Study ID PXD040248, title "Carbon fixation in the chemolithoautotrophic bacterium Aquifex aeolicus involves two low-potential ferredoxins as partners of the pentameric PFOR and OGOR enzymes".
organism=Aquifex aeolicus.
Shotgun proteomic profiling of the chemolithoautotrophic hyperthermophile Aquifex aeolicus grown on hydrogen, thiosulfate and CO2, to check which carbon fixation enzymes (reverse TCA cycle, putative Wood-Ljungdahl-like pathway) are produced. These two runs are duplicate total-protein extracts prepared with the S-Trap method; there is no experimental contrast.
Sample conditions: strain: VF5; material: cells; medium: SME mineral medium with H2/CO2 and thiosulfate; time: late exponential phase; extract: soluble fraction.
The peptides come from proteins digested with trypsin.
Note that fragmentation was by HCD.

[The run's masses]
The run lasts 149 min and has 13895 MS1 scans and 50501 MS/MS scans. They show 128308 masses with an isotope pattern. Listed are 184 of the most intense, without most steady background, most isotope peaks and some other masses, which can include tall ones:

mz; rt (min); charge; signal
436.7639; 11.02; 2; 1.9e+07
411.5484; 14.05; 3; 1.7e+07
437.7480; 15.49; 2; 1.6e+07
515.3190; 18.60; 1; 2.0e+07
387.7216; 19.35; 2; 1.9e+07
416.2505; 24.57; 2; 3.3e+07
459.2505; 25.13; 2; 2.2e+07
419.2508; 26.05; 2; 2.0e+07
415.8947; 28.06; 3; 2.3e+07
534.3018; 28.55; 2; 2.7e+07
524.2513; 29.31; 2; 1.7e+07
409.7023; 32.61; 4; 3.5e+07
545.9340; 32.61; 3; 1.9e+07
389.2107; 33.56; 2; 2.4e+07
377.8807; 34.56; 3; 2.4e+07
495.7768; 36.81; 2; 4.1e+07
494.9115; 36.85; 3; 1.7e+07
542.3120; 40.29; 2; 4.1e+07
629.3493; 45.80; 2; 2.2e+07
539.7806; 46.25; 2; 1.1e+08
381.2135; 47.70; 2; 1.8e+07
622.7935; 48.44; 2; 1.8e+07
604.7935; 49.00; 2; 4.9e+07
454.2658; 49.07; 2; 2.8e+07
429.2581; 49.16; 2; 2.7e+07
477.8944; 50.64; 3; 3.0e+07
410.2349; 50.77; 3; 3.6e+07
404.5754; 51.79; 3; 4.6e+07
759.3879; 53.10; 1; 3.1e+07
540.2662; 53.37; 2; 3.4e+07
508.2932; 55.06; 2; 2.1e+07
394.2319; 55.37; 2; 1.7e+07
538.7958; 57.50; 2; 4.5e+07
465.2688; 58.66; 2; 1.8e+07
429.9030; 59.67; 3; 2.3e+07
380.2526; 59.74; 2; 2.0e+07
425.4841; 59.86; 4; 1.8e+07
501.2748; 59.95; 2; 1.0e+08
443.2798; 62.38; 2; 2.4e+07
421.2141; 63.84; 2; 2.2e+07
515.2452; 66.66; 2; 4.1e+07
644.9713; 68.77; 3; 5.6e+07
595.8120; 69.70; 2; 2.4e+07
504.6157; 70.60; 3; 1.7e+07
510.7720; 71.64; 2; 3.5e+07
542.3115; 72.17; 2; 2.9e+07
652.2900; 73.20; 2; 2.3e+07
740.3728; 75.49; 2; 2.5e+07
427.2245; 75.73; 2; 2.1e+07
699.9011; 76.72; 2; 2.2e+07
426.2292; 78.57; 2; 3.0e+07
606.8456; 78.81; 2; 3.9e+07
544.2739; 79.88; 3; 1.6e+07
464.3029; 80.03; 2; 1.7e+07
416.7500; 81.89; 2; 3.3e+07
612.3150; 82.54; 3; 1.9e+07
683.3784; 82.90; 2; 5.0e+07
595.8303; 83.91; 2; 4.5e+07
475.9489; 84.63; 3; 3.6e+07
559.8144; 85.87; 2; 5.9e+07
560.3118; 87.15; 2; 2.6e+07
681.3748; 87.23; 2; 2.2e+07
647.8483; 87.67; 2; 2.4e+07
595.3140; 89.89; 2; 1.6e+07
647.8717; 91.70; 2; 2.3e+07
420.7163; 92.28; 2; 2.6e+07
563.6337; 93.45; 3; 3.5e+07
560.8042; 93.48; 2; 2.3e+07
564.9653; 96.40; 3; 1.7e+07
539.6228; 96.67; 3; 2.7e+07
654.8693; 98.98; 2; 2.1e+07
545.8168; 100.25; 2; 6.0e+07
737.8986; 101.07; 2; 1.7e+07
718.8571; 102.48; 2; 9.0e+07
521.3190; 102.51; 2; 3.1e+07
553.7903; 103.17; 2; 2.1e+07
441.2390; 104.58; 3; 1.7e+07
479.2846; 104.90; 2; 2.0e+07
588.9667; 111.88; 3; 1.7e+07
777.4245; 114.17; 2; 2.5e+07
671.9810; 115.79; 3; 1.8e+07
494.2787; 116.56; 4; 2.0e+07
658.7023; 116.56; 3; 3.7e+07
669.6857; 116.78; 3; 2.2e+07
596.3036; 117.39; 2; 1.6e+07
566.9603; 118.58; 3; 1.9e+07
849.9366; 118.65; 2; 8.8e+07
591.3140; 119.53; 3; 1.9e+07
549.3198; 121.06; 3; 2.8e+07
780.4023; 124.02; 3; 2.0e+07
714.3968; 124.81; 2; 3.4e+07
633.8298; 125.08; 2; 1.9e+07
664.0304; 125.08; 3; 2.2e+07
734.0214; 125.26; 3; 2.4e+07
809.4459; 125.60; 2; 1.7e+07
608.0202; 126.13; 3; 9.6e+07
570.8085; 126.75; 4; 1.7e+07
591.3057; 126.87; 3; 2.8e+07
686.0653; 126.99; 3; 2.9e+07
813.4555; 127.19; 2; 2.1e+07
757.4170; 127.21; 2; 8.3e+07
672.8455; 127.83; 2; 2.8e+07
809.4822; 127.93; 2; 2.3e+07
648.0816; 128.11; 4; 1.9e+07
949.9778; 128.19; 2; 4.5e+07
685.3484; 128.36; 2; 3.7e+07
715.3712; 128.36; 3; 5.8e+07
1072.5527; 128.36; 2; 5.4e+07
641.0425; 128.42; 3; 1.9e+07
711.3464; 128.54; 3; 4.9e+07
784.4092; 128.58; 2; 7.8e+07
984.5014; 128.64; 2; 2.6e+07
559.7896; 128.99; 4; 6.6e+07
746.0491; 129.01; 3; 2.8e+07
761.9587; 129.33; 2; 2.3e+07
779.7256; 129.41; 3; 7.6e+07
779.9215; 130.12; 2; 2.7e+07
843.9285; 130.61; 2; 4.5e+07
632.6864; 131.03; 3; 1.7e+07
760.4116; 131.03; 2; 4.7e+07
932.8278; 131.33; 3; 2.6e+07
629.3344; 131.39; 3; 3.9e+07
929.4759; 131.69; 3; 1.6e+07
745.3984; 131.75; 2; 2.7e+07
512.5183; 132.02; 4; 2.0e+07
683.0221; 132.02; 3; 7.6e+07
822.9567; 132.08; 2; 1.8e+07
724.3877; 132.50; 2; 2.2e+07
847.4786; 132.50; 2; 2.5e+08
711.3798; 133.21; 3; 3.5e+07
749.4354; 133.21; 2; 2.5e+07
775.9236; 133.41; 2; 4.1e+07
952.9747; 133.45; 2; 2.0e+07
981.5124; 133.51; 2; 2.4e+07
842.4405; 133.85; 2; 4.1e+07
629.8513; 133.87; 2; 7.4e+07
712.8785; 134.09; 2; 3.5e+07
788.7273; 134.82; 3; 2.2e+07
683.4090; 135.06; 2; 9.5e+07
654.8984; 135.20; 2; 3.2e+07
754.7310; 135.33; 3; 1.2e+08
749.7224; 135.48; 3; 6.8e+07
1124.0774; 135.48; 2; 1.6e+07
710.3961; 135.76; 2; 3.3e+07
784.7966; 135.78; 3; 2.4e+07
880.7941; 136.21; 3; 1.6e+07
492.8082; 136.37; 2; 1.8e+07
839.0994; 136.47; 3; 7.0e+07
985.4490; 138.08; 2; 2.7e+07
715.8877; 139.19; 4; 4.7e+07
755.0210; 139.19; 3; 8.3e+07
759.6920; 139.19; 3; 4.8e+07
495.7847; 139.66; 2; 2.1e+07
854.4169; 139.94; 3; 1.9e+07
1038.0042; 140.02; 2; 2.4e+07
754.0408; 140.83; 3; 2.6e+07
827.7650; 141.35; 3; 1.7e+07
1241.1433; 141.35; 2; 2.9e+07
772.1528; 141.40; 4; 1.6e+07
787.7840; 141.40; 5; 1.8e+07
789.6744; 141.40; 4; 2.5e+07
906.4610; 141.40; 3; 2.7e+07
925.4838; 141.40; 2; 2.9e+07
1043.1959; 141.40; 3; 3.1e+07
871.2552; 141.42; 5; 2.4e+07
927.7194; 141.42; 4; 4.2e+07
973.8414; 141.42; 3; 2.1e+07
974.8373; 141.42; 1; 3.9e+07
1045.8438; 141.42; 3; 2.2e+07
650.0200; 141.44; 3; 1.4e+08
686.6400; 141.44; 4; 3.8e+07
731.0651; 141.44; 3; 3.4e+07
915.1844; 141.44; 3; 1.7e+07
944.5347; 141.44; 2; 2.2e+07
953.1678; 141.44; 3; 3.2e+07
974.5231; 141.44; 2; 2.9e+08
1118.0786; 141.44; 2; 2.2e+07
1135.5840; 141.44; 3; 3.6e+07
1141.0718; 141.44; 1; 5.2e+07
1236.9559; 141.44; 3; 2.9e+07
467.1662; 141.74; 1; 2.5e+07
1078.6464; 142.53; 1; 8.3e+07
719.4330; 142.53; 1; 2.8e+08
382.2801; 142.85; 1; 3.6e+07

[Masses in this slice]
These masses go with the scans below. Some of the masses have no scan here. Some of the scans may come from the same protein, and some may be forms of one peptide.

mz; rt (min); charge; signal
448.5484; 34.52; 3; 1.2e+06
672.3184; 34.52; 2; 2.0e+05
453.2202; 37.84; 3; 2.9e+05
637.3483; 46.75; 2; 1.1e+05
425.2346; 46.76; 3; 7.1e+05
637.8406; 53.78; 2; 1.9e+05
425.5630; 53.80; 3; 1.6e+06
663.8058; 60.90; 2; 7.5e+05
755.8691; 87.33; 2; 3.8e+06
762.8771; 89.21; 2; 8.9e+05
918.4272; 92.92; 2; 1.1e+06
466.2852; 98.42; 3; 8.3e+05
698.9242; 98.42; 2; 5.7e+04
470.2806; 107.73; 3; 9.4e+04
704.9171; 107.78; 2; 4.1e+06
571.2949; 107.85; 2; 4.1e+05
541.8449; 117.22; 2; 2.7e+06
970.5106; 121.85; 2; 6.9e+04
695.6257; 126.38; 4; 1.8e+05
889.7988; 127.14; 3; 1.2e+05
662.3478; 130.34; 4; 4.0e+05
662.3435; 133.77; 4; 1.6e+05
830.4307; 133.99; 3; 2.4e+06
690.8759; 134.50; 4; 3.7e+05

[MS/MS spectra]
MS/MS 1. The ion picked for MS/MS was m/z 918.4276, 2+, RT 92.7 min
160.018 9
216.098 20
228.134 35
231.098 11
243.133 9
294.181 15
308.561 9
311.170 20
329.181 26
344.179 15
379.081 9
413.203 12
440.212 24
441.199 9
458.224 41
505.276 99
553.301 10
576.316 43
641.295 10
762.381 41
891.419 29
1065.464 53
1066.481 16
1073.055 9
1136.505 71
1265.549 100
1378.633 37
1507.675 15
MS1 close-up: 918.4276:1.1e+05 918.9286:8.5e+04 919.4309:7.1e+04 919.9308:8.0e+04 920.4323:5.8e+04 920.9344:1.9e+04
Likeliest peptide: LNTEIEAC(pam)EGEAPNFK
Est. probability: 0.90
Source protein: Heterodisulfide reductase subunit A (hdrA, O66715)
Peak assignments:
int NT	216.10
b2	228.13
int TE	231.10
int EI	243.13
y2	294.18
b3-H2O	311.17
b3	329.18
int TEI	344.18
b4-H2O	440.21
b4-NH3	441.20
b4	458.22
y4	505.28
b5-H2O	553.30
y5	576.32
y7	762.38
y8	891.42
y9	1065.46
y10	1136.51
y11	1265.55
y12	1378.63
y13	1507.68

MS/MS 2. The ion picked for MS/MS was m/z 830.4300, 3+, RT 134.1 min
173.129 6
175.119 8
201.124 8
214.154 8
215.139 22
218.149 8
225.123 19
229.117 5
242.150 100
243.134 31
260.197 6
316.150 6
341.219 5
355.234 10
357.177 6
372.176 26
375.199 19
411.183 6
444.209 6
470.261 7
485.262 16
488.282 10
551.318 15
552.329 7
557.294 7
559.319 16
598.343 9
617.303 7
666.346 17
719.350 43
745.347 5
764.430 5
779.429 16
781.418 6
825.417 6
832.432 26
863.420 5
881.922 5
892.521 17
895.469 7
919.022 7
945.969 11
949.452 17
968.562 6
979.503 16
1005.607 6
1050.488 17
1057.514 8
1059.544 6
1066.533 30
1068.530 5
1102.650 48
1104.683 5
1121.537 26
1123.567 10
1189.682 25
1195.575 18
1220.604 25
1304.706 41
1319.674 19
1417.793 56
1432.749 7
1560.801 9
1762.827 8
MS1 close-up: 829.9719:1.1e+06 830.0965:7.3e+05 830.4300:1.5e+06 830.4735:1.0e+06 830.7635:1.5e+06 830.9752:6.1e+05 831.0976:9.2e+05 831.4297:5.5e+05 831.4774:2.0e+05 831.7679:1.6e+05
Likeliest peptide: LSNGETVEVGAIVVATGFQHFDAK
Est. probability: 0.90
Source protein: Heterodisulfide reductase subunit A (hdrA, O66715)
Peak assignments:
a2	173.13
b2	201.12
y2	218.15
y3-NH3	316.15
y5	617.30
y8	949.45
y9	1050.49
b11	1057.51
y20^2+	1059.54
y10	1121.54
y11	1220.60
y12	1319.67
y13	1432.75
y15	1560.80
Probably co-isolated: IEELIKPLNNEESFLC(cam)AIAER, charge 3, m/z 830.10; its peaks: y1 175.12, b2 243.13, b3 372.18, y3 375.20, b4 485.26, y4 488.28, y5 559.32, b5 598.34, y6 719.35, y7 832.43, y8 979.50, y9 1066.53, y10 1195.58

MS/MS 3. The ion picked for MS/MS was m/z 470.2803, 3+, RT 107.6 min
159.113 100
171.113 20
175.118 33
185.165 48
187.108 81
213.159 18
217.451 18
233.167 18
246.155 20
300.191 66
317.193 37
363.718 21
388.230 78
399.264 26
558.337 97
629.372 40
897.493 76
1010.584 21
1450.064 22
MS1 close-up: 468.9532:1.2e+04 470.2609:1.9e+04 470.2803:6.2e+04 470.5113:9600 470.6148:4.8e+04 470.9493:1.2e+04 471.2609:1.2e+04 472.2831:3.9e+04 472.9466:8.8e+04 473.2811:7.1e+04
Likeliest peptide: SVLVIGGGPAGLAAAR
Est. probability: 0.99
Source protein: Heterodisulfide reductase subunit A (hdrA, O66715)
Peak assignments:
a2	159.11
int IG	171.11
y1	175.12
int VL-CO	185.17
b2	187.11
int VL	213.16
y2	246.16
b3	300.19
y3	317.19
y8^2+	363.72
y4	388.23
b4	399.26
y6	558.34
y7	629.37
y11	897.49
y12	1010.58

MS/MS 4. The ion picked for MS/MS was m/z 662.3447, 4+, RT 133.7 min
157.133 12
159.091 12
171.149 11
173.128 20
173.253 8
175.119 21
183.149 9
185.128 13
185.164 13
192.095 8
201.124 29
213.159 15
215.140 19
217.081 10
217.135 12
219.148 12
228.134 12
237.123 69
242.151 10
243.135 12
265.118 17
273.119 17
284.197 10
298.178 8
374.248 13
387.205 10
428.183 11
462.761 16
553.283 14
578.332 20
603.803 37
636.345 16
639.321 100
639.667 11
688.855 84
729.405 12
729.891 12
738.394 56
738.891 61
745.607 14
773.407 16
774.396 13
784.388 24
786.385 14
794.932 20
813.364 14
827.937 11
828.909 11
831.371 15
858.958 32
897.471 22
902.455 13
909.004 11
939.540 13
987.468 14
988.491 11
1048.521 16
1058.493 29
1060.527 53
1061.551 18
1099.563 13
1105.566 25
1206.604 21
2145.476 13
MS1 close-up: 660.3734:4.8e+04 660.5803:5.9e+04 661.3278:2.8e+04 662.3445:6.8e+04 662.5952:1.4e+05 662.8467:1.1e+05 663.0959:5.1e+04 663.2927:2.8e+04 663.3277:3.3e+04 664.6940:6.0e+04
Likeliest peptide: LSN(deam)GETVEVGAIVVATGFQHFDAKR
Est. probability: 0.90
Source protein: Heterodisulfide reductase subunit A (hdrA, O66715)
Peak assignments:
int AI-CO	157.13
a2	173.13
y1	175.12
int AI	185.13
int IV-CO	185.16
b2	201.12
int IV	213.16
int VGA	228.13
int GAI	242.15
int AIV	284.20
y3	374.25
y6^2+	387.21
y9^2+	553.28
y10^2+	603.80
y5	636.35
y11^2+	639.32
y12^2+	688.86
y13-NH3^2+	729.89
y13^2+	738.39
y13^2+ isotope	738.89
y6	773.41
y14^2+	794.93
b8-H2O	813.36
b8	831.37
y16^2+	858.96
b10	987.47
y8	1048.52
b11	1058.49
y9	1105.57
y10	1206.60

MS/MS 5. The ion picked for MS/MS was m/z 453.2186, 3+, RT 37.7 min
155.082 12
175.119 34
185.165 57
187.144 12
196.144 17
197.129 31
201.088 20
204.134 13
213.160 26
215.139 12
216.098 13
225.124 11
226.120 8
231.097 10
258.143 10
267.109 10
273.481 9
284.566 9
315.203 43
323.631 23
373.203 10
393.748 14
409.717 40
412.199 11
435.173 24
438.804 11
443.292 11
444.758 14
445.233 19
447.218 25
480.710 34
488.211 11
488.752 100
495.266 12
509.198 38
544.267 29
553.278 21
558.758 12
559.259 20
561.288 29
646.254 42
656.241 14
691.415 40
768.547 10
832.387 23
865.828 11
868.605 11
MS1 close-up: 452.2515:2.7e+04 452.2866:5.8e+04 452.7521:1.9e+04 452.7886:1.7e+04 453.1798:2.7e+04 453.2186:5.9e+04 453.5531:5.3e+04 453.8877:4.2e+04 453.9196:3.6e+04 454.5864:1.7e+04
Likeliest peptide: QLGVTNVHC(pam)C(cam)R
Est. probability: 0.90
Source protein: Heterodisulfide reductase subunit A (hdrA, O66715)
Peak assignments:
y1	175.12
b2-NH3	225.12
int GVT	258.14
y4^2+	323.63
precursor-H2O^3+	447.22
y7^2+	480.71
y3	509.20
y9^2+	558.76
y4	646.25

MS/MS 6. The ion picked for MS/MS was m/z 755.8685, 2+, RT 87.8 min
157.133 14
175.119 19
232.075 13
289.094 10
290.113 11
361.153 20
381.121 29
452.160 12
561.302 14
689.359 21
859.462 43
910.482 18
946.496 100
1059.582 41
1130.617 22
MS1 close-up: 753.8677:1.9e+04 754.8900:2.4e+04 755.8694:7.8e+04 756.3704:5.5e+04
Likeliest peptide: YGC(cam)ALSGLQGSEIR
Est. probability: 0.99
Source protein: Heterodisulfide reductase subunit A (hdrA, O66715)
Peak assignments:
y1	175.12
int C(cam)A	232.08
int GC(cam)A	289.09
b3	381.12
b4	452.16
y5	561.30
y6	689.36
y8	859.46
y9	946.50
y10	1059.58
y11	1130.62

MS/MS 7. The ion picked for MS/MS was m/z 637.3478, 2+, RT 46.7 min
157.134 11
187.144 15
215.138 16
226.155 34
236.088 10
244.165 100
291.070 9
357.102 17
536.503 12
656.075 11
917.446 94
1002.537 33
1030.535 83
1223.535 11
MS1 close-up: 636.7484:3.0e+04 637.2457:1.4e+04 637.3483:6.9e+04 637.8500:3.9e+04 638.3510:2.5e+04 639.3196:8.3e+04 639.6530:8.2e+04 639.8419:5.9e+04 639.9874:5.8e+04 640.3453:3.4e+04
Likeliest peptide: LYRPSNGELPK
Est. probability: 0.60
Source protein: Heterodisulfide reductase subunit A (hdrA, O66715), if the peptide is right
Peak assignments:
y2-H2O	226.16
y2	244.17
b8	917.45
a9	1002.54
b9	1030.54

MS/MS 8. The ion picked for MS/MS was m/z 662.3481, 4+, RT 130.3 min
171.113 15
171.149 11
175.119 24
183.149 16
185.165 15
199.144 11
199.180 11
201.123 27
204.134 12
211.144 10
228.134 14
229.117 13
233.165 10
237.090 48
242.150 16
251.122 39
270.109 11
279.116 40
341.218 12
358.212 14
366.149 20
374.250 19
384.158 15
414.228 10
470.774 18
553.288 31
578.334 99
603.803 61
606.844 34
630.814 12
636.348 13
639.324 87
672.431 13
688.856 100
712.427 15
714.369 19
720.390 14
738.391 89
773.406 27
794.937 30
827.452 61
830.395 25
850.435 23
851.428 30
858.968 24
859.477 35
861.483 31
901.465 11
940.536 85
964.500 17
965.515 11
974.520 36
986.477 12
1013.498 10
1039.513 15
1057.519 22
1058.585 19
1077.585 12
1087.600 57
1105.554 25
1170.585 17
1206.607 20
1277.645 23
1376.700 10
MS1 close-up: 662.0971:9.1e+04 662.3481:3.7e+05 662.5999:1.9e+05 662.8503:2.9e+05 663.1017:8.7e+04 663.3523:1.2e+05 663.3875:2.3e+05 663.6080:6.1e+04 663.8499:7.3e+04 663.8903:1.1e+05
Likeliest peptide: LSNGETVEVGAIVVATGFQHFDAKR at M+1
Est. probability: 0.99
Source protein: Heterodisulfide reductase subunit A (hdrA, O66715)
Peak assignments:
int VA	171.11
int VV-CO	171.15
y1	175.12
int VV	199.14
b2	201.12
int VGA	228.13
int VE	229.12
int GAI	242.15
int VGAI	341.22
y3	374.25
y9^2+	553.29
y10^2+	603.80
y11-NH3^2+	630.81
y5	636.35
y11^2+	639.32
y12^2+	688.86
y13^2+	738.39
y6	773.41
y14^2+	794.94
b8	830.40
y16^2+	858.97
y16^2+ isotope	859.48
y7	901.47
y18-NH3^2+	964.50
b10	986.48
b11-H2O	1039.51
b11	1057.52
y9	1105.55
b12	1170.59
y10	1206.61
y11	1277.65
y12	1376.70

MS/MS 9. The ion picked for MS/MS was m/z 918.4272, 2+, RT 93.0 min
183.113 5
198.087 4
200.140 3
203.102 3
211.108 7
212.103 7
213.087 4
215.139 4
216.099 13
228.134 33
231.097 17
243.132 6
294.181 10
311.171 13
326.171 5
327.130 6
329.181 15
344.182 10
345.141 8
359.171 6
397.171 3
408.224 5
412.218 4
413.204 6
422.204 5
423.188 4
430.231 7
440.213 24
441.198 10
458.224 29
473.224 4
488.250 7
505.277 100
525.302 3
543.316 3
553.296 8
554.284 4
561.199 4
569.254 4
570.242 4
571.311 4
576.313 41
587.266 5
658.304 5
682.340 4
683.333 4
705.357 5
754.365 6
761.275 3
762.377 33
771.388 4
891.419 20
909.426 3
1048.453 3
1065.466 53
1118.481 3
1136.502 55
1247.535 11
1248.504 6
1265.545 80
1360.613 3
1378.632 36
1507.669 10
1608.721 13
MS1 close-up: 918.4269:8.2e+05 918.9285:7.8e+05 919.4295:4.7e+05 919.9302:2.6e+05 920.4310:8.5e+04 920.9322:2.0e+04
Same precursor as scan 1 and at about the same time. The peaks in common include that scan's y5, y7, y8, y9, y10, y11, y12 and y13.
Likeliest peptide: LNTEIEAC(pam)EGEAPNFK
Est. probability: 0.90
Source protein: Heterodisulfide reductase subunit A (hdrA, O66715)
Peak assignments:
int NT-H2O	198.09
a2	200.14
int TE-CO	203.10
b2-NH3	211.11
int PN	212.10
int TE-H2O	213.09
int EI-CO	215.14
int NT	216.10
b2	228.13
int TE	231.10
int EI	243.13
y2	294.18
b3-H2O	311.17
int TEI-H2O	326.17
int NTE-H2O	327.13
b3	329.18
int TEI	344.18
int NTE	345.14
int PNF	359.17
y3	408.22
a4	430.23
b4-H2O	440.21
b4-NH3	441.20
b4	458.22
int TEIE	473.22
y4-NH3	488.25
y4	505.28
a5	543.32
b5-H2O	553.30
b5-NH3	554.28
b5	571.31
y5	576.31
b6-H2O	682.34
y6	705.36
b7-NH3	754.37
y7	762.38
b7	771.39
y8	891.42
precursor-H2O^2+	909.43
y9	1065.47
y10	1136.50
y11-H2O	1247.54
y11	1265.55
y12-H2O	1360.61
y12	1378.63
y13	1507.67
y14	1608.72

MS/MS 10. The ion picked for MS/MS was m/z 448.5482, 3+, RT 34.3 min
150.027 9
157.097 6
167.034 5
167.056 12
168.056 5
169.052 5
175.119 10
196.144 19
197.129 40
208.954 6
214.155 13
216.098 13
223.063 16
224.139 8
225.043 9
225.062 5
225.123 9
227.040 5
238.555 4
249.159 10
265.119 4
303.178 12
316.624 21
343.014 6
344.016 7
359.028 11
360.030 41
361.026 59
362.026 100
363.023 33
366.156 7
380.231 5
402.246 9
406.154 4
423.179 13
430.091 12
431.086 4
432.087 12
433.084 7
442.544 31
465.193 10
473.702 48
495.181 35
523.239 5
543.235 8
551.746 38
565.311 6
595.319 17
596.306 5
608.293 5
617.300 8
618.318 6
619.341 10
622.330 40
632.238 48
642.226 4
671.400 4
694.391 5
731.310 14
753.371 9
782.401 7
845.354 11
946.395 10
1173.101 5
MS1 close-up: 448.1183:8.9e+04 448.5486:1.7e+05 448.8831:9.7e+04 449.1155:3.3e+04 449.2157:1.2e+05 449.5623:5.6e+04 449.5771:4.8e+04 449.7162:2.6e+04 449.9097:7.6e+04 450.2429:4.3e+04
Relative to scan 5, the neutral mass is about 14.01 Da lighter. Recurring here: that scan's y1. Moved by the same mass, divided by the ion's charge: scan 5's y3 to 495.18, y4 to 632.24, y4^2+ to 316.62, y7^2+ to 473.70, y9^2+ to 551.75.
Likeliest peptide: QLGVTNVHC(cam)C(cam)R
Est. probability: 0.99
Source protein: Heterodisulfide reductase subunit A (hdrA, O66715)
Peak assignments:
y1	175.12
a2	214.16
b2-H2O	224.14
b2-NH3	225.12
y4^2+	316.62
y5^2+	366.16
b4-H2O	380.23
y6^2+	423.18
precursor-H2O^3+	442.54
y7-NH3^2+	465.19
y7^2+	473.70
y3	495.18
y8^2+	523.24
y9-NH3^2+	543.24
y9^2+	551.75
b6-H2O	595.32
b6-NH3	596.31
y10^2+	608.29
y4	632.24
b7-H2O	694.39
y5	731.31
y6	845.35
y7	946.40

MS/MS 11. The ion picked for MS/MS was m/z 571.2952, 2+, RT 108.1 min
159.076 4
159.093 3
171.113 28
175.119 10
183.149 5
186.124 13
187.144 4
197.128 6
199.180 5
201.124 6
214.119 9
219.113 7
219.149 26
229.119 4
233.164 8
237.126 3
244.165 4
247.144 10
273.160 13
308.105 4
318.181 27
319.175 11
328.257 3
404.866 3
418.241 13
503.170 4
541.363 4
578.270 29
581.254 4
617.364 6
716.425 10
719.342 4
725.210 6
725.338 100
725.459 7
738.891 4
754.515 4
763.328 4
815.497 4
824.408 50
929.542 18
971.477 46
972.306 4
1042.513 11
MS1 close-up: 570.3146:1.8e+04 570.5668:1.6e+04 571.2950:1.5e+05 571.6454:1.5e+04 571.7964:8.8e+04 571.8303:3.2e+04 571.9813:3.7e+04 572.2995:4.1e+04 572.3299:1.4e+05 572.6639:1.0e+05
Likeliest peptide: VAFVFC(cam)VGSR
Est. probability: 0.99
Source protein: Heterodisulfide reductase subunit A (hdrA, O66715)
Peak assignments:
b2	171.11
y1	175.12
int AF	219.11
int FV-CO	219.15
int FV	247.14
int FC(cam)	308.11
b3	318.18
y3	319.18
y4	418.24
y5	578.27
y6	725.34
y7	824.41
y8	971.48
y9	1042.51

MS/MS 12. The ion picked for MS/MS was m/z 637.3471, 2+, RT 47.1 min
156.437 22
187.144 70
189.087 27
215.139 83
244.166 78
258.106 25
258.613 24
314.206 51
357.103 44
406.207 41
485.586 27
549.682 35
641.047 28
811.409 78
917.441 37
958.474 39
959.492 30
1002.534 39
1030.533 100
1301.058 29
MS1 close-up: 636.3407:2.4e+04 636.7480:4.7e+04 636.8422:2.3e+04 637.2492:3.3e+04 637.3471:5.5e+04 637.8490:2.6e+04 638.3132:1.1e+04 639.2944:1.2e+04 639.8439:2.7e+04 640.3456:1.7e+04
Likeliest peptide: LYRPSNGELPK
Est. probability: 0.60
Source protein: Heterodisulfide reductase subunit A (hdrA, O66715), if the peptide is right
Peak assignments:
y2	244.17
b8	917.44
a9	1002.53
b9	1030.53

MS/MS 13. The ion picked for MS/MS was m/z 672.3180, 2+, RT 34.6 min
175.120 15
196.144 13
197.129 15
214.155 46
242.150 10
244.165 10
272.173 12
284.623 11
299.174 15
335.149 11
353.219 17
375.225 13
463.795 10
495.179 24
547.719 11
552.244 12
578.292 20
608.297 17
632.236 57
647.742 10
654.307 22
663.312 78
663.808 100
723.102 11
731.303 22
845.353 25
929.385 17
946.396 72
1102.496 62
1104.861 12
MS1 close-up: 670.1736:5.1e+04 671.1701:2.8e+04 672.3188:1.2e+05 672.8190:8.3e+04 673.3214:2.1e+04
Same neutral mass as scan 10, at another charge and at about the same time. Shared peaks include scan 10's y1, y3, y4, y5, y6, y7 and y10^2+.
Likeliest peptide: QLGVTNVHC(cam)C(cam)R
Est. probability: 0.99
Source protein: Heterodisulfide reductase subunit A (hdrA, O66715)
Peak assignments:
y1	175.12
a2	214.16
b2	242.15
b3	299.17
y2	335.15
y3	495.18
y10^2+	608.30
y4	632.24
precursor-H2O^2+	663.31
precursor-NH3^2+	663.81
y5	731.30
y6	845.35
y7-NH3	929.39
y7	946.40
y9	1102.50

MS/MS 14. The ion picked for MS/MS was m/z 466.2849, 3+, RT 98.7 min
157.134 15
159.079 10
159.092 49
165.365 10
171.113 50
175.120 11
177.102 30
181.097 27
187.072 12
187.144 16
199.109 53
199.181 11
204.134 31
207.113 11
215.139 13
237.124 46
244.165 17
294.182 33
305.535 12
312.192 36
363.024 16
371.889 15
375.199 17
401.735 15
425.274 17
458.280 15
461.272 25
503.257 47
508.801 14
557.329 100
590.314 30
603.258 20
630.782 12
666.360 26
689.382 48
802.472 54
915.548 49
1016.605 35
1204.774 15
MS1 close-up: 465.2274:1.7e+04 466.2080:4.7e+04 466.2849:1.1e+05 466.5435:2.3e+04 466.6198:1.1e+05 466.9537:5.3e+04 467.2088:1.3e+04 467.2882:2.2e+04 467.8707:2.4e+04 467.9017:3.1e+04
Likeliest peptide: LGIPTILVEKEGK
Est. probability: 0.99
Source protein: Heterodisulfide reductase subunit A (hdrA, O66715)
Peak assignments:
b2	171.11
int PT-H2O	181.10
int EG	187.07
int TI-CO	187.14
int PT	199.11
y2	204.13
int TI	215.14
int IPT-H2O	294.18
int IPT	312.19
y10^3+	371.89
y7^2+	401.74
int IPTI	425.27
y8^2+	458.28
y4	461.27
y9^2+	508.80
y10^2+	557.33
y5	590.31
y6	689.38
y7	802.47
y8	915.55
y9	1016.61

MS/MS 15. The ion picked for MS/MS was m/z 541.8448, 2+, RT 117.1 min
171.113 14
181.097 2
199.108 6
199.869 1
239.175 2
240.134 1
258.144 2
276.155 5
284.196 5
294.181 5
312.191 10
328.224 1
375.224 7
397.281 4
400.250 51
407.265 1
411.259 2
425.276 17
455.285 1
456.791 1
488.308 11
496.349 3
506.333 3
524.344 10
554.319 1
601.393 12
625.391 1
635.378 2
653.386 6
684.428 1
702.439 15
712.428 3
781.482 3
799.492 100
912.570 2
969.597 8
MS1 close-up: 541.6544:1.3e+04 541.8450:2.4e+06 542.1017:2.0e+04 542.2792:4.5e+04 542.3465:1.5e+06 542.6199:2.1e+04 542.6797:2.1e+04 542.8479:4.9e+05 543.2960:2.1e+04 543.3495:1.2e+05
Against scan 14, the neutral mass is about 314.16 Da lighter. The peaks in common include scan 14's b2. Moved by the same mass: scan 14's y5 to 276.16 (y2 here), y6 to 375.22 (y3 here), y7 to 488.31 (y4 here), y8 to 601.39 (y5 here), y9 to 702.44 (y6 here).
Likeliest peptide: LGIPTILVEK
Est. probability: 0.99
Source protein: Heterodisulfide reductase subunit A (hdrA, O66715)
Peak assignments:
b2	171.11
int PT-H2O	181.10
int PT	199.11
y2-H2O	258.14
y2	276.16
b3	284.20
int IPT-H2O	294.18
int IPT	312.19
int TIL	328.22
y3	375.22
y7^2+	400.25
int IPTI	425.28
int ILVE	455.29
y8^2+	456.79
y4	488.31
int PTILV	524.34
y5	601.39
int PTILVE	653.39
y6-H2O	684.43
y6	702.44
y7-H2O	781.48
y7	799.49
y8	912.57
y9	969.60

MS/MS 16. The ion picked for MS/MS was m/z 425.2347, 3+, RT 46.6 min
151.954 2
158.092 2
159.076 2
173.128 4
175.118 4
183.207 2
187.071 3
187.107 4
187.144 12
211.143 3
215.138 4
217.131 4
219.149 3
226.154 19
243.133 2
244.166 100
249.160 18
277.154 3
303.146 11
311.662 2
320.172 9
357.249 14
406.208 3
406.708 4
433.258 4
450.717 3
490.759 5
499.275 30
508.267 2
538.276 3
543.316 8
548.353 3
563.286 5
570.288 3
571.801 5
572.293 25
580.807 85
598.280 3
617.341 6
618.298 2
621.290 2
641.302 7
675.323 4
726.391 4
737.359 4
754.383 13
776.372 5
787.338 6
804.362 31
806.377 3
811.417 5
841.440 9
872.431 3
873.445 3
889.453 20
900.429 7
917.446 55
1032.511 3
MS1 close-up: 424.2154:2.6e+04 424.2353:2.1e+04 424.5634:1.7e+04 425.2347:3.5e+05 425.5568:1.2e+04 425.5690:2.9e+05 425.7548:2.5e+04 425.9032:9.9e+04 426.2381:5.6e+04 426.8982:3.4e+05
Likeliest peptide: LYRPSNGELPK
Est. probability: 0.99
Source protein: Heterodisulfide reductase subunit A (hdrA, O66715)
Peak assignments:
int GE-CO	159.08
int GE	187.07
int LP	211.14
int EL-CO	215.14
b3^2+	217.13
y2-H2O	226.15
int EL	243.13
y2	244.17
a2	249.16
b2	277.15
int YR	320.17
y3	357.25
b3	433.26
b8-NH3^2+	450.72
y9-NH3^2+	490.76
y9^2+	499.28
y5	543.32
y10-H2O^2+	571.80
y10-NH3^2+	572.29
y10^2+	580.81
int PSNGEL	598.28
b5	617.34
y8	841.44
a8	889.45
b8-NH3	900.43
b8	917.45

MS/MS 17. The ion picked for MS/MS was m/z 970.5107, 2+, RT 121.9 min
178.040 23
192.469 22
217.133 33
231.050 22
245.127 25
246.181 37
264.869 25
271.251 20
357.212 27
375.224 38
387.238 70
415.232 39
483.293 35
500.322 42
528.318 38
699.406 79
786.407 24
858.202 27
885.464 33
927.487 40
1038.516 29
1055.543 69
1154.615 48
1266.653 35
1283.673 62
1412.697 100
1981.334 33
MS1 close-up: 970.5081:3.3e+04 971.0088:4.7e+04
Likeliest peptide: LGPFIEEVQNNPNIEVK
Est. probability: 0.99
Source protein: Heterodisulfide reductase subunit A (hdrA, O66715)
Peak assignments:
int PF-CO	217.13
int PF	245.13
y2	246.18
y3-H2O	357.21
y3	375.22
a4	387.24
b4	415.23
a5	500.32
b5	528.32
y6	699.41
b7	786.41
b8	885.46
y8	927.49
y9-NH3	1038.52
y9	1055.54
y10	1154.62
y11-NH3	1266.65
y11	1283.67
y12	1412.70

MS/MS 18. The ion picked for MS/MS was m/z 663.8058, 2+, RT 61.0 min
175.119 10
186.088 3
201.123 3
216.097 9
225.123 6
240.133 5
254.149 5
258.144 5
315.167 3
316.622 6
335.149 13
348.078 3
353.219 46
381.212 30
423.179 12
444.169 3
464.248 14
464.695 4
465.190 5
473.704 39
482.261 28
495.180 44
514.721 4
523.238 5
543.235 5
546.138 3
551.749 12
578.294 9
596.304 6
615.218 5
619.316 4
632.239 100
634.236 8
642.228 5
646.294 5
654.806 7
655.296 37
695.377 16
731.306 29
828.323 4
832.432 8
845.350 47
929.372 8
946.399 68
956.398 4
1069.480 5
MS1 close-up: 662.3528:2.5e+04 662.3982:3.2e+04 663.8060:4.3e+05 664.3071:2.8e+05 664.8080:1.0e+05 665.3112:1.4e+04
Relative to scan 13, this peptide measures about 17.02 Da lighter. Recurring here: that scan's y1, y2, y3, y4, y5, y6 and y7. Moved by the same mass: scan 13's b2 to 225.12.
Likeliest peptide: (pyro)-QLGVTNVHC(cam)C(cam)R
Est. probability: 0.99
Source protein: Heterodisulfide reductase subunit A (hdrA, O66715)
Peak assignments:
y1	175.12
int VT	201.12
int TN	216.10
b2	225.12
int GVT-H2O	240.13
a3	254.15
int GVT	258.14
int VTN	315.17
y2	335.15
a4	353.22
b4	381.21
y6^2+	423.18
b5-H2O	464.25
y7-H2O^2+	464.70
y7-NH3^2+	465.19
y7^2+	473.70
b5	482.26
y3	495.18
y8-NH3^2+	514.72
y8^2+	523.24
y9-NH3^2+	543.24
y9^2+	551.75
b6-H2O	578.29
b6	596.30
y4-NH3	615.22
y4	632.24
precursor-H2O^2+	654.81
precursor-NH3^2+	655.30
b7	695.38
y5	731.31
y6-NH3	828.32
b8	832.43
y6	845.35
y7-NH3	929.37
y7	946.40

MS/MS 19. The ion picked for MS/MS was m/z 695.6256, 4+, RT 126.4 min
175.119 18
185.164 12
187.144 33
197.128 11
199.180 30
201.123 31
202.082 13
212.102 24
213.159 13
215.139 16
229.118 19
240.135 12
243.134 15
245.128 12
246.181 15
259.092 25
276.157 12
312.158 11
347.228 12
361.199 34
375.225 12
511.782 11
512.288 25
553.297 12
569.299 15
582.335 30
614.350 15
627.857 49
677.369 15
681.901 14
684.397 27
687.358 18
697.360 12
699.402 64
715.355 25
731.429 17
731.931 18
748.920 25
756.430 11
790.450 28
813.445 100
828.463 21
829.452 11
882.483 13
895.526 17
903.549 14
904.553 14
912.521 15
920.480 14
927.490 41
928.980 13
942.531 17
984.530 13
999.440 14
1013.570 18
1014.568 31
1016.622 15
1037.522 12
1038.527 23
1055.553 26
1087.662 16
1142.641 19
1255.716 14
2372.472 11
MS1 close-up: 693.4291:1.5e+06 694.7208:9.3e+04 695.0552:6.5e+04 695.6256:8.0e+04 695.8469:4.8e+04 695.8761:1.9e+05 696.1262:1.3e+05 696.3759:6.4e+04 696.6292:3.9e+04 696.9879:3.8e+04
Relative to scan 17, this peptide measures about 839.47 Da heavier. The peaks in common include that scan's y2, y3, y6, y8 and y9.
Likeliest peptide: KMKPQQVLGPFIEEVQNNPNIEVK
Est. probability: 0.90
Source protein: Heterodisulfide reductase subunit A (hdrA, O66715)
Peak assignments:
y2	246.18
y3	375.23
int PNIEV	553.30
y10-NH3^2+	569.30
b11^2+	627.86
b12^2+	684.40
y6	699.40
b13^2+	748.92
y7	813.45
y8	927.49
y9-NH3	1038.53
y9	1055.55
Probably co-isolated: LIKEESQLQTVGFYVLSK, charge 3, m/z 694.72; its peaks: y3 347.23, y6 756.43, y8 912.52, y9 1013.57

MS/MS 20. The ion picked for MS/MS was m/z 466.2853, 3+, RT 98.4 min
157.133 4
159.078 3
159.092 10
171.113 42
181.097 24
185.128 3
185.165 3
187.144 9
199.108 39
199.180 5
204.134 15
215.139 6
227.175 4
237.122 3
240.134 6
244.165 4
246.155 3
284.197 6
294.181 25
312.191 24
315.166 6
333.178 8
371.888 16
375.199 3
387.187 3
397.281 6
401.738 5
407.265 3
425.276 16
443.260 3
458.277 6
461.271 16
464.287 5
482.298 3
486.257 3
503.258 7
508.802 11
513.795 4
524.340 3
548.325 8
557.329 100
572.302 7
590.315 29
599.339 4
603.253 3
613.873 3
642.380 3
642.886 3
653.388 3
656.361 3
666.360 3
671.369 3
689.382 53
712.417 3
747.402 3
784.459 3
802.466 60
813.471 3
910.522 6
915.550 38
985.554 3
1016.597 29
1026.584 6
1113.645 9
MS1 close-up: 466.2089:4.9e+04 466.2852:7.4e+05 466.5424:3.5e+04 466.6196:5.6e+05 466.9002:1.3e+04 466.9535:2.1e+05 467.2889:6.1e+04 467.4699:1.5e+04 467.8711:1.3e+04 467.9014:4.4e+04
The same precursor as scan 14 and at about the same time. Shared peaks include that scan's y7, y7^2+, y8, y8^2+, y9, y9^2+, y10^2+ and y10^3+.
Likeliest peptide: LGIPTILVEKEGK
Est. probability: 0.99
Source protein: Heterodisulfide reductase subunit A (hdrA, O66715)
Peak assignments:
b2	171.11
int PT-H2O	181.10
int TI-CO	187.14
int PT	199.11
int IL-CO	199.18
y2	204.13
int TI	215.14
int IL	227.18
b3	284.20
int IPT-H2O	294.18
int IPT	312.19
y3-H2O	315.17
y3	333.18
y10^3+	371.89
int EKE	387.19
y7^2+	401.74
int IPTI	425.28
y4-H2O	443.26
y8^2+	458.28
y4	461.27
b5-H2O	464.29
b5	482.30
int VEKE	486.26
y9^2+	508.80
int PTILV	524.34
y10-H2O^2+	548.33
y10^2+	557.33
y5-H2O	572.30
y5	590.32
y11^2+	613.87
y12^2+	642.38
y12^2+ isotope	642.89
int PTILVE	653.39
y6-H2O	671.37
y6	689.38
y7-H2O	784.46
y7	802.47
y8	915.55
y9	1016.60
y10	1113.65

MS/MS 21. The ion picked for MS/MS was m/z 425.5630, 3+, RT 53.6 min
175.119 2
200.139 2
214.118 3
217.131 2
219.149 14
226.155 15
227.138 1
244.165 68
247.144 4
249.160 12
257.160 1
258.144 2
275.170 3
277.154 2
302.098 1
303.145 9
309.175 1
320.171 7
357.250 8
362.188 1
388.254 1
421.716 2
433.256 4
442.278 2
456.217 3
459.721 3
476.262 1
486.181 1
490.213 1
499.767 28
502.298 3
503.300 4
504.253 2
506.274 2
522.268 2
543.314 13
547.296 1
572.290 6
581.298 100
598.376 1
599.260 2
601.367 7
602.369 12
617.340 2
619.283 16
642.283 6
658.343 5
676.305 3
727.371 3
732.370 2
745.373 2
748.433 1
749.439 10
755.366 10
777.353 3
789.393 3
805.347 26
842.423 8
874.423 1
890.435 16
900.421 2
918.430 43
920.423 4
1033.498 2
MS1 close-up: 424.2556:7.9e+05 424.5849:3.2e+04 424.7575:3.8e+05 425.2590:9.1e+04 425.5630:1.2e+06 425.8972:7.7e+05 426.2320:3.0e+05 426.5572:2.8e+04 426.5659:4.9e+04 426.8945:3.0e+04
Against scan 16, the neutral mass is about 0.98 Da heavier. Recurring here: scan 16's b2, b3, b3^2+, b5, y2, y3 and y5. Shifted by that mass, divided by the ion's charge: scan 16's b8 to 918.43, y8 to 842.42, y9^2+ to 499.77, y10^2+ to 581.30.
Likeliest peptide: LYRPSN(deam)GELPK
Est. probability: 0.99
Source protein: Heterodisulfide reductase subunit A (hdrA, O66715)
Peak assignments:
b3^2+	217.13
y2-H2O	226.16
y2-NH3	227.14
y2	244.17
a2	249.16
b2	277.15
int N(deam)GE	302.10
b5^2+	309.18
int YR	320.17
y3	357.25
y8^2+	421.72
b3	433.26
int RPSN(deam)	456.22
b8^2+	459.72
int PSN(deam)GE	486.18
y9^2+	499.77
int YRPS	504.25
y5	543.31
y10-H2O^2+	572.29
y10^2+	581.30
b5	617.34
y6	658.34
b6	732.37
y7	745.37
b7	789.39
y8	842.42
a8	890.44
b8-H2O	900.42
b8	918.43

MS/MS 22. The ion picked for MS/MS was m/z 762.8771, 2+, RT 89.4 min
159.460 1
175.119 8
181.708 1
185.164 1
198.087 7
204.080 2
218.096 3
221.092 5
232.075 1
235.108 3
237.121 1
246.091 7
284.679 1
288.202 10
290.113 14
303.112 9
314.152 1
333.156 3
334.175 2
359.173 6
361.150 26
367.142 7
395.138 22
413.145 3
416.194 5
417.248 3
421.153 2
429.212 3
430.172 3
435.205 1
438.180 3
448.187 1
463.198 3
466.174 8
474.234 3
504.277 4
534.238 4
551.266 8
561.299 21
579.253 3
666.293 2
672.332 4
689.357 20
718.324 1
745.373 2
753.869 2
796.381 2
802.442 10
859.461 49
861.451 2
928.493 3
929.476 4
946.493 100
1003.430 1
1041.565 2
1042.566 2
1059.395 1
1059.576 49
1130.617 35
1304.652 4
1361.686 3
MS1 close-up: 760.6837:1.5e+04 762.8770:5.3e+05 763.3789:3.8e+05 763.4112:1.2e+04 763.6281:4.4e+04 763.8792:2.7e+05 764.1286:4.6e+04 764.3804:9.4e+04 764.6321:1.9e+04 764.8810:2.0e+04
Likeliest peptide: YGC(cam)ALSGLQASEIR
Est. probability: 0.90
Source protein: a variant or close relative of Heterodisulfide reductase subunit A (hdrA, O66715)
Peak assignments:
y1	175.12
b2	221.09
y2	288.20
y3	417.25
y4	504.28
y13-H2O^2+	672.33
precursor-H2O^2+	753.87
y12	1304.65
y13	1361.69

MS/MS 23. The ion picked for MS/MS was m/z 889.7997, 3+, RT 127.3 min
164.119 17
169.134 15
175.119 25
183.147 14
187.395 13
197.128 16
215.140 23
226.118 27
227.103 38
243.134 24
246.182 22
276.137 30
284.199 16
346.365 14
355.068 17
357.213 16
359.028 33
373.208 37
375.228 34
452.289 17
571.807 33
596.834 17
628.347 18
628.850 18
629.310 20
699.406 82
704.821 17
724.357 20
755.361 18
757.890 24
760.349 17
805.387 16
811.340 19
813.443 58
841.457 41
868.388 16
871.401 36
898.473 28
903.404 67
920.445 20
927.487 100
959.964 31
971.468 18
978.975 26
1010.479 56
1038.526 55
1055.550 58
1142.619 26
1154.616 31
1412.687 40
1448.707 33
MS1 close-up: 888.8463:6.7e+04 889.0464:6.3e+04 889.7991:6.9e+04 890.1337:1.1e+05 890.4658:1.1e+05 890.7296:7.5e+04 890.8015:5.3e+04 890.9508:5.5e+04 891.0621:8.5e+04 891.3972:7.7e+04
Compared with scan 19, this peptide measures about 112.10 Da lighter. The peaks in common include that scan's y2, y3, y6, y7, y8 and y9. Shifted by that mass, divided by the ion's charge: that scan's b11^2+ to 571.81 (b10^2+ here), b12^2+ to 628.35 (b11^2+ here).
Likeliest peptide: M(ox)KPQQVLGPFIEEVQNNPNIEVK
Est. probability: 0.99
Source protein: Heterodisulfide reductase subunit A (hdrA, O66715)
Peak assignments:
int IE-CO	215.14
int PQ	226.12
int IE	243.13
y2	246.18
b2	276.14
y3-H2O	357.21
y3	375.23
b10^2+	571.81
b11^2+	628.35
b11^2+ isotope	628.85
b5	629.31
y6	699.41
y7	813.44
b7	841.46
b8	898.47
y8	927.49
y9-NH3	1038.53
y9	1055.55
b10	1142.62
y10	1154.62
y12	1412.69

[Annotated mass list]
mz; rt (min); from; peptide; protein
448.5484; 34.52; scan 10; QLGVTNVHC(cam)C(cam)R; hdrA
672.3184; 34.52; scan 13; QLGVTNVHC(cam)C(cam)R; hdrA
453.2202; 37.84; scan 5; QLGVTNVHC(pam)C(cam)R; hdrA
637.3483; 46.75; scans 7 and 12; LYRPSNGELPK (uncertain); hdrA, if the peptide is right
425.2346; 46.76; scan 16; LYRPSNGELPK; hdrA
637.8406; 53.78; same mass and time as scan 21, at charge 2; LYRPSN(deam)GELPK; hdrA
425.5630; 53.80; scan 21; LYRPSN(deam)GELPK; hdrA
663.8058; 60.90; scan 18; (pyro)-QLGVTNVHC(cam)C(cam)R; hdrA
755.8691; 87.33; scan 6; YGC(cam)ALSGLQGSEIR; hdrA
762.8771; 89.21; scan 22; YGC(cam)ALSGLQASEIR; a variant or close relative of hdrA
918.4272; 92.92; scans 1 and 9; LNTEIEAC(pam)EGEAPNFK; hdrA
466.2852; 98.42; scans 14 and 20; LGIPTILVEKEGK; hdrA
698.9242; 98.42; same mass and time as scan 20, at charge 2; LGIPTILVEKEGK; hdrA
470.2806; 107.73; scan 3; SVLVIGGGPAGLAAAR; hdrA
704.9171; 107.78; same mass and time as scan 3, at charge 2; SVLVIGGGPAGLAAAR; hdrA
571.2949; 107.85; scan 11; VAFVFC(cam)VGSR; hdrA
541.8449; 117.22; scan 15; LGIPTILVEK; hdrA
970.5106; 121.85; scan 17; LGPFIEEVQNNPNIEVK; hdrA
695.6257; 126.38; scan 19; KMKPQQVLGPFIEEVQNNPNIEVK; hdrA
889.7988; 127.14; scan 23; M(ox)KPQQVLGPFIEEVQNNPNIEVK; hdrA
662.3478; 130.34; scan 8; LSNGETVEVGAIVVATGFQHFDAKR at M+1; hdrA
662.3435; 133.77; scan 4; LSN(deam)GETVEVGAIVVATGFQHFDAKR; hdrA
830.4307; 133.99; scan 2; LSNGETVEVGAIVVATGFQHFDAK; hdrA
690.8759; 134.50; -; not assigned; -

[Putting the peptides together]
- Scans 1, 2, 3, 4, 5, 6, 8, 9, 10, 11, 13, 14, 15, 16, 17, 18, 19, 20, 21, 22 and 23: 14 peptides of Heterodisulfide reductase subunit A (hdrA, O66715) or of its close relatives. Scans 7 and 12 may belong here too.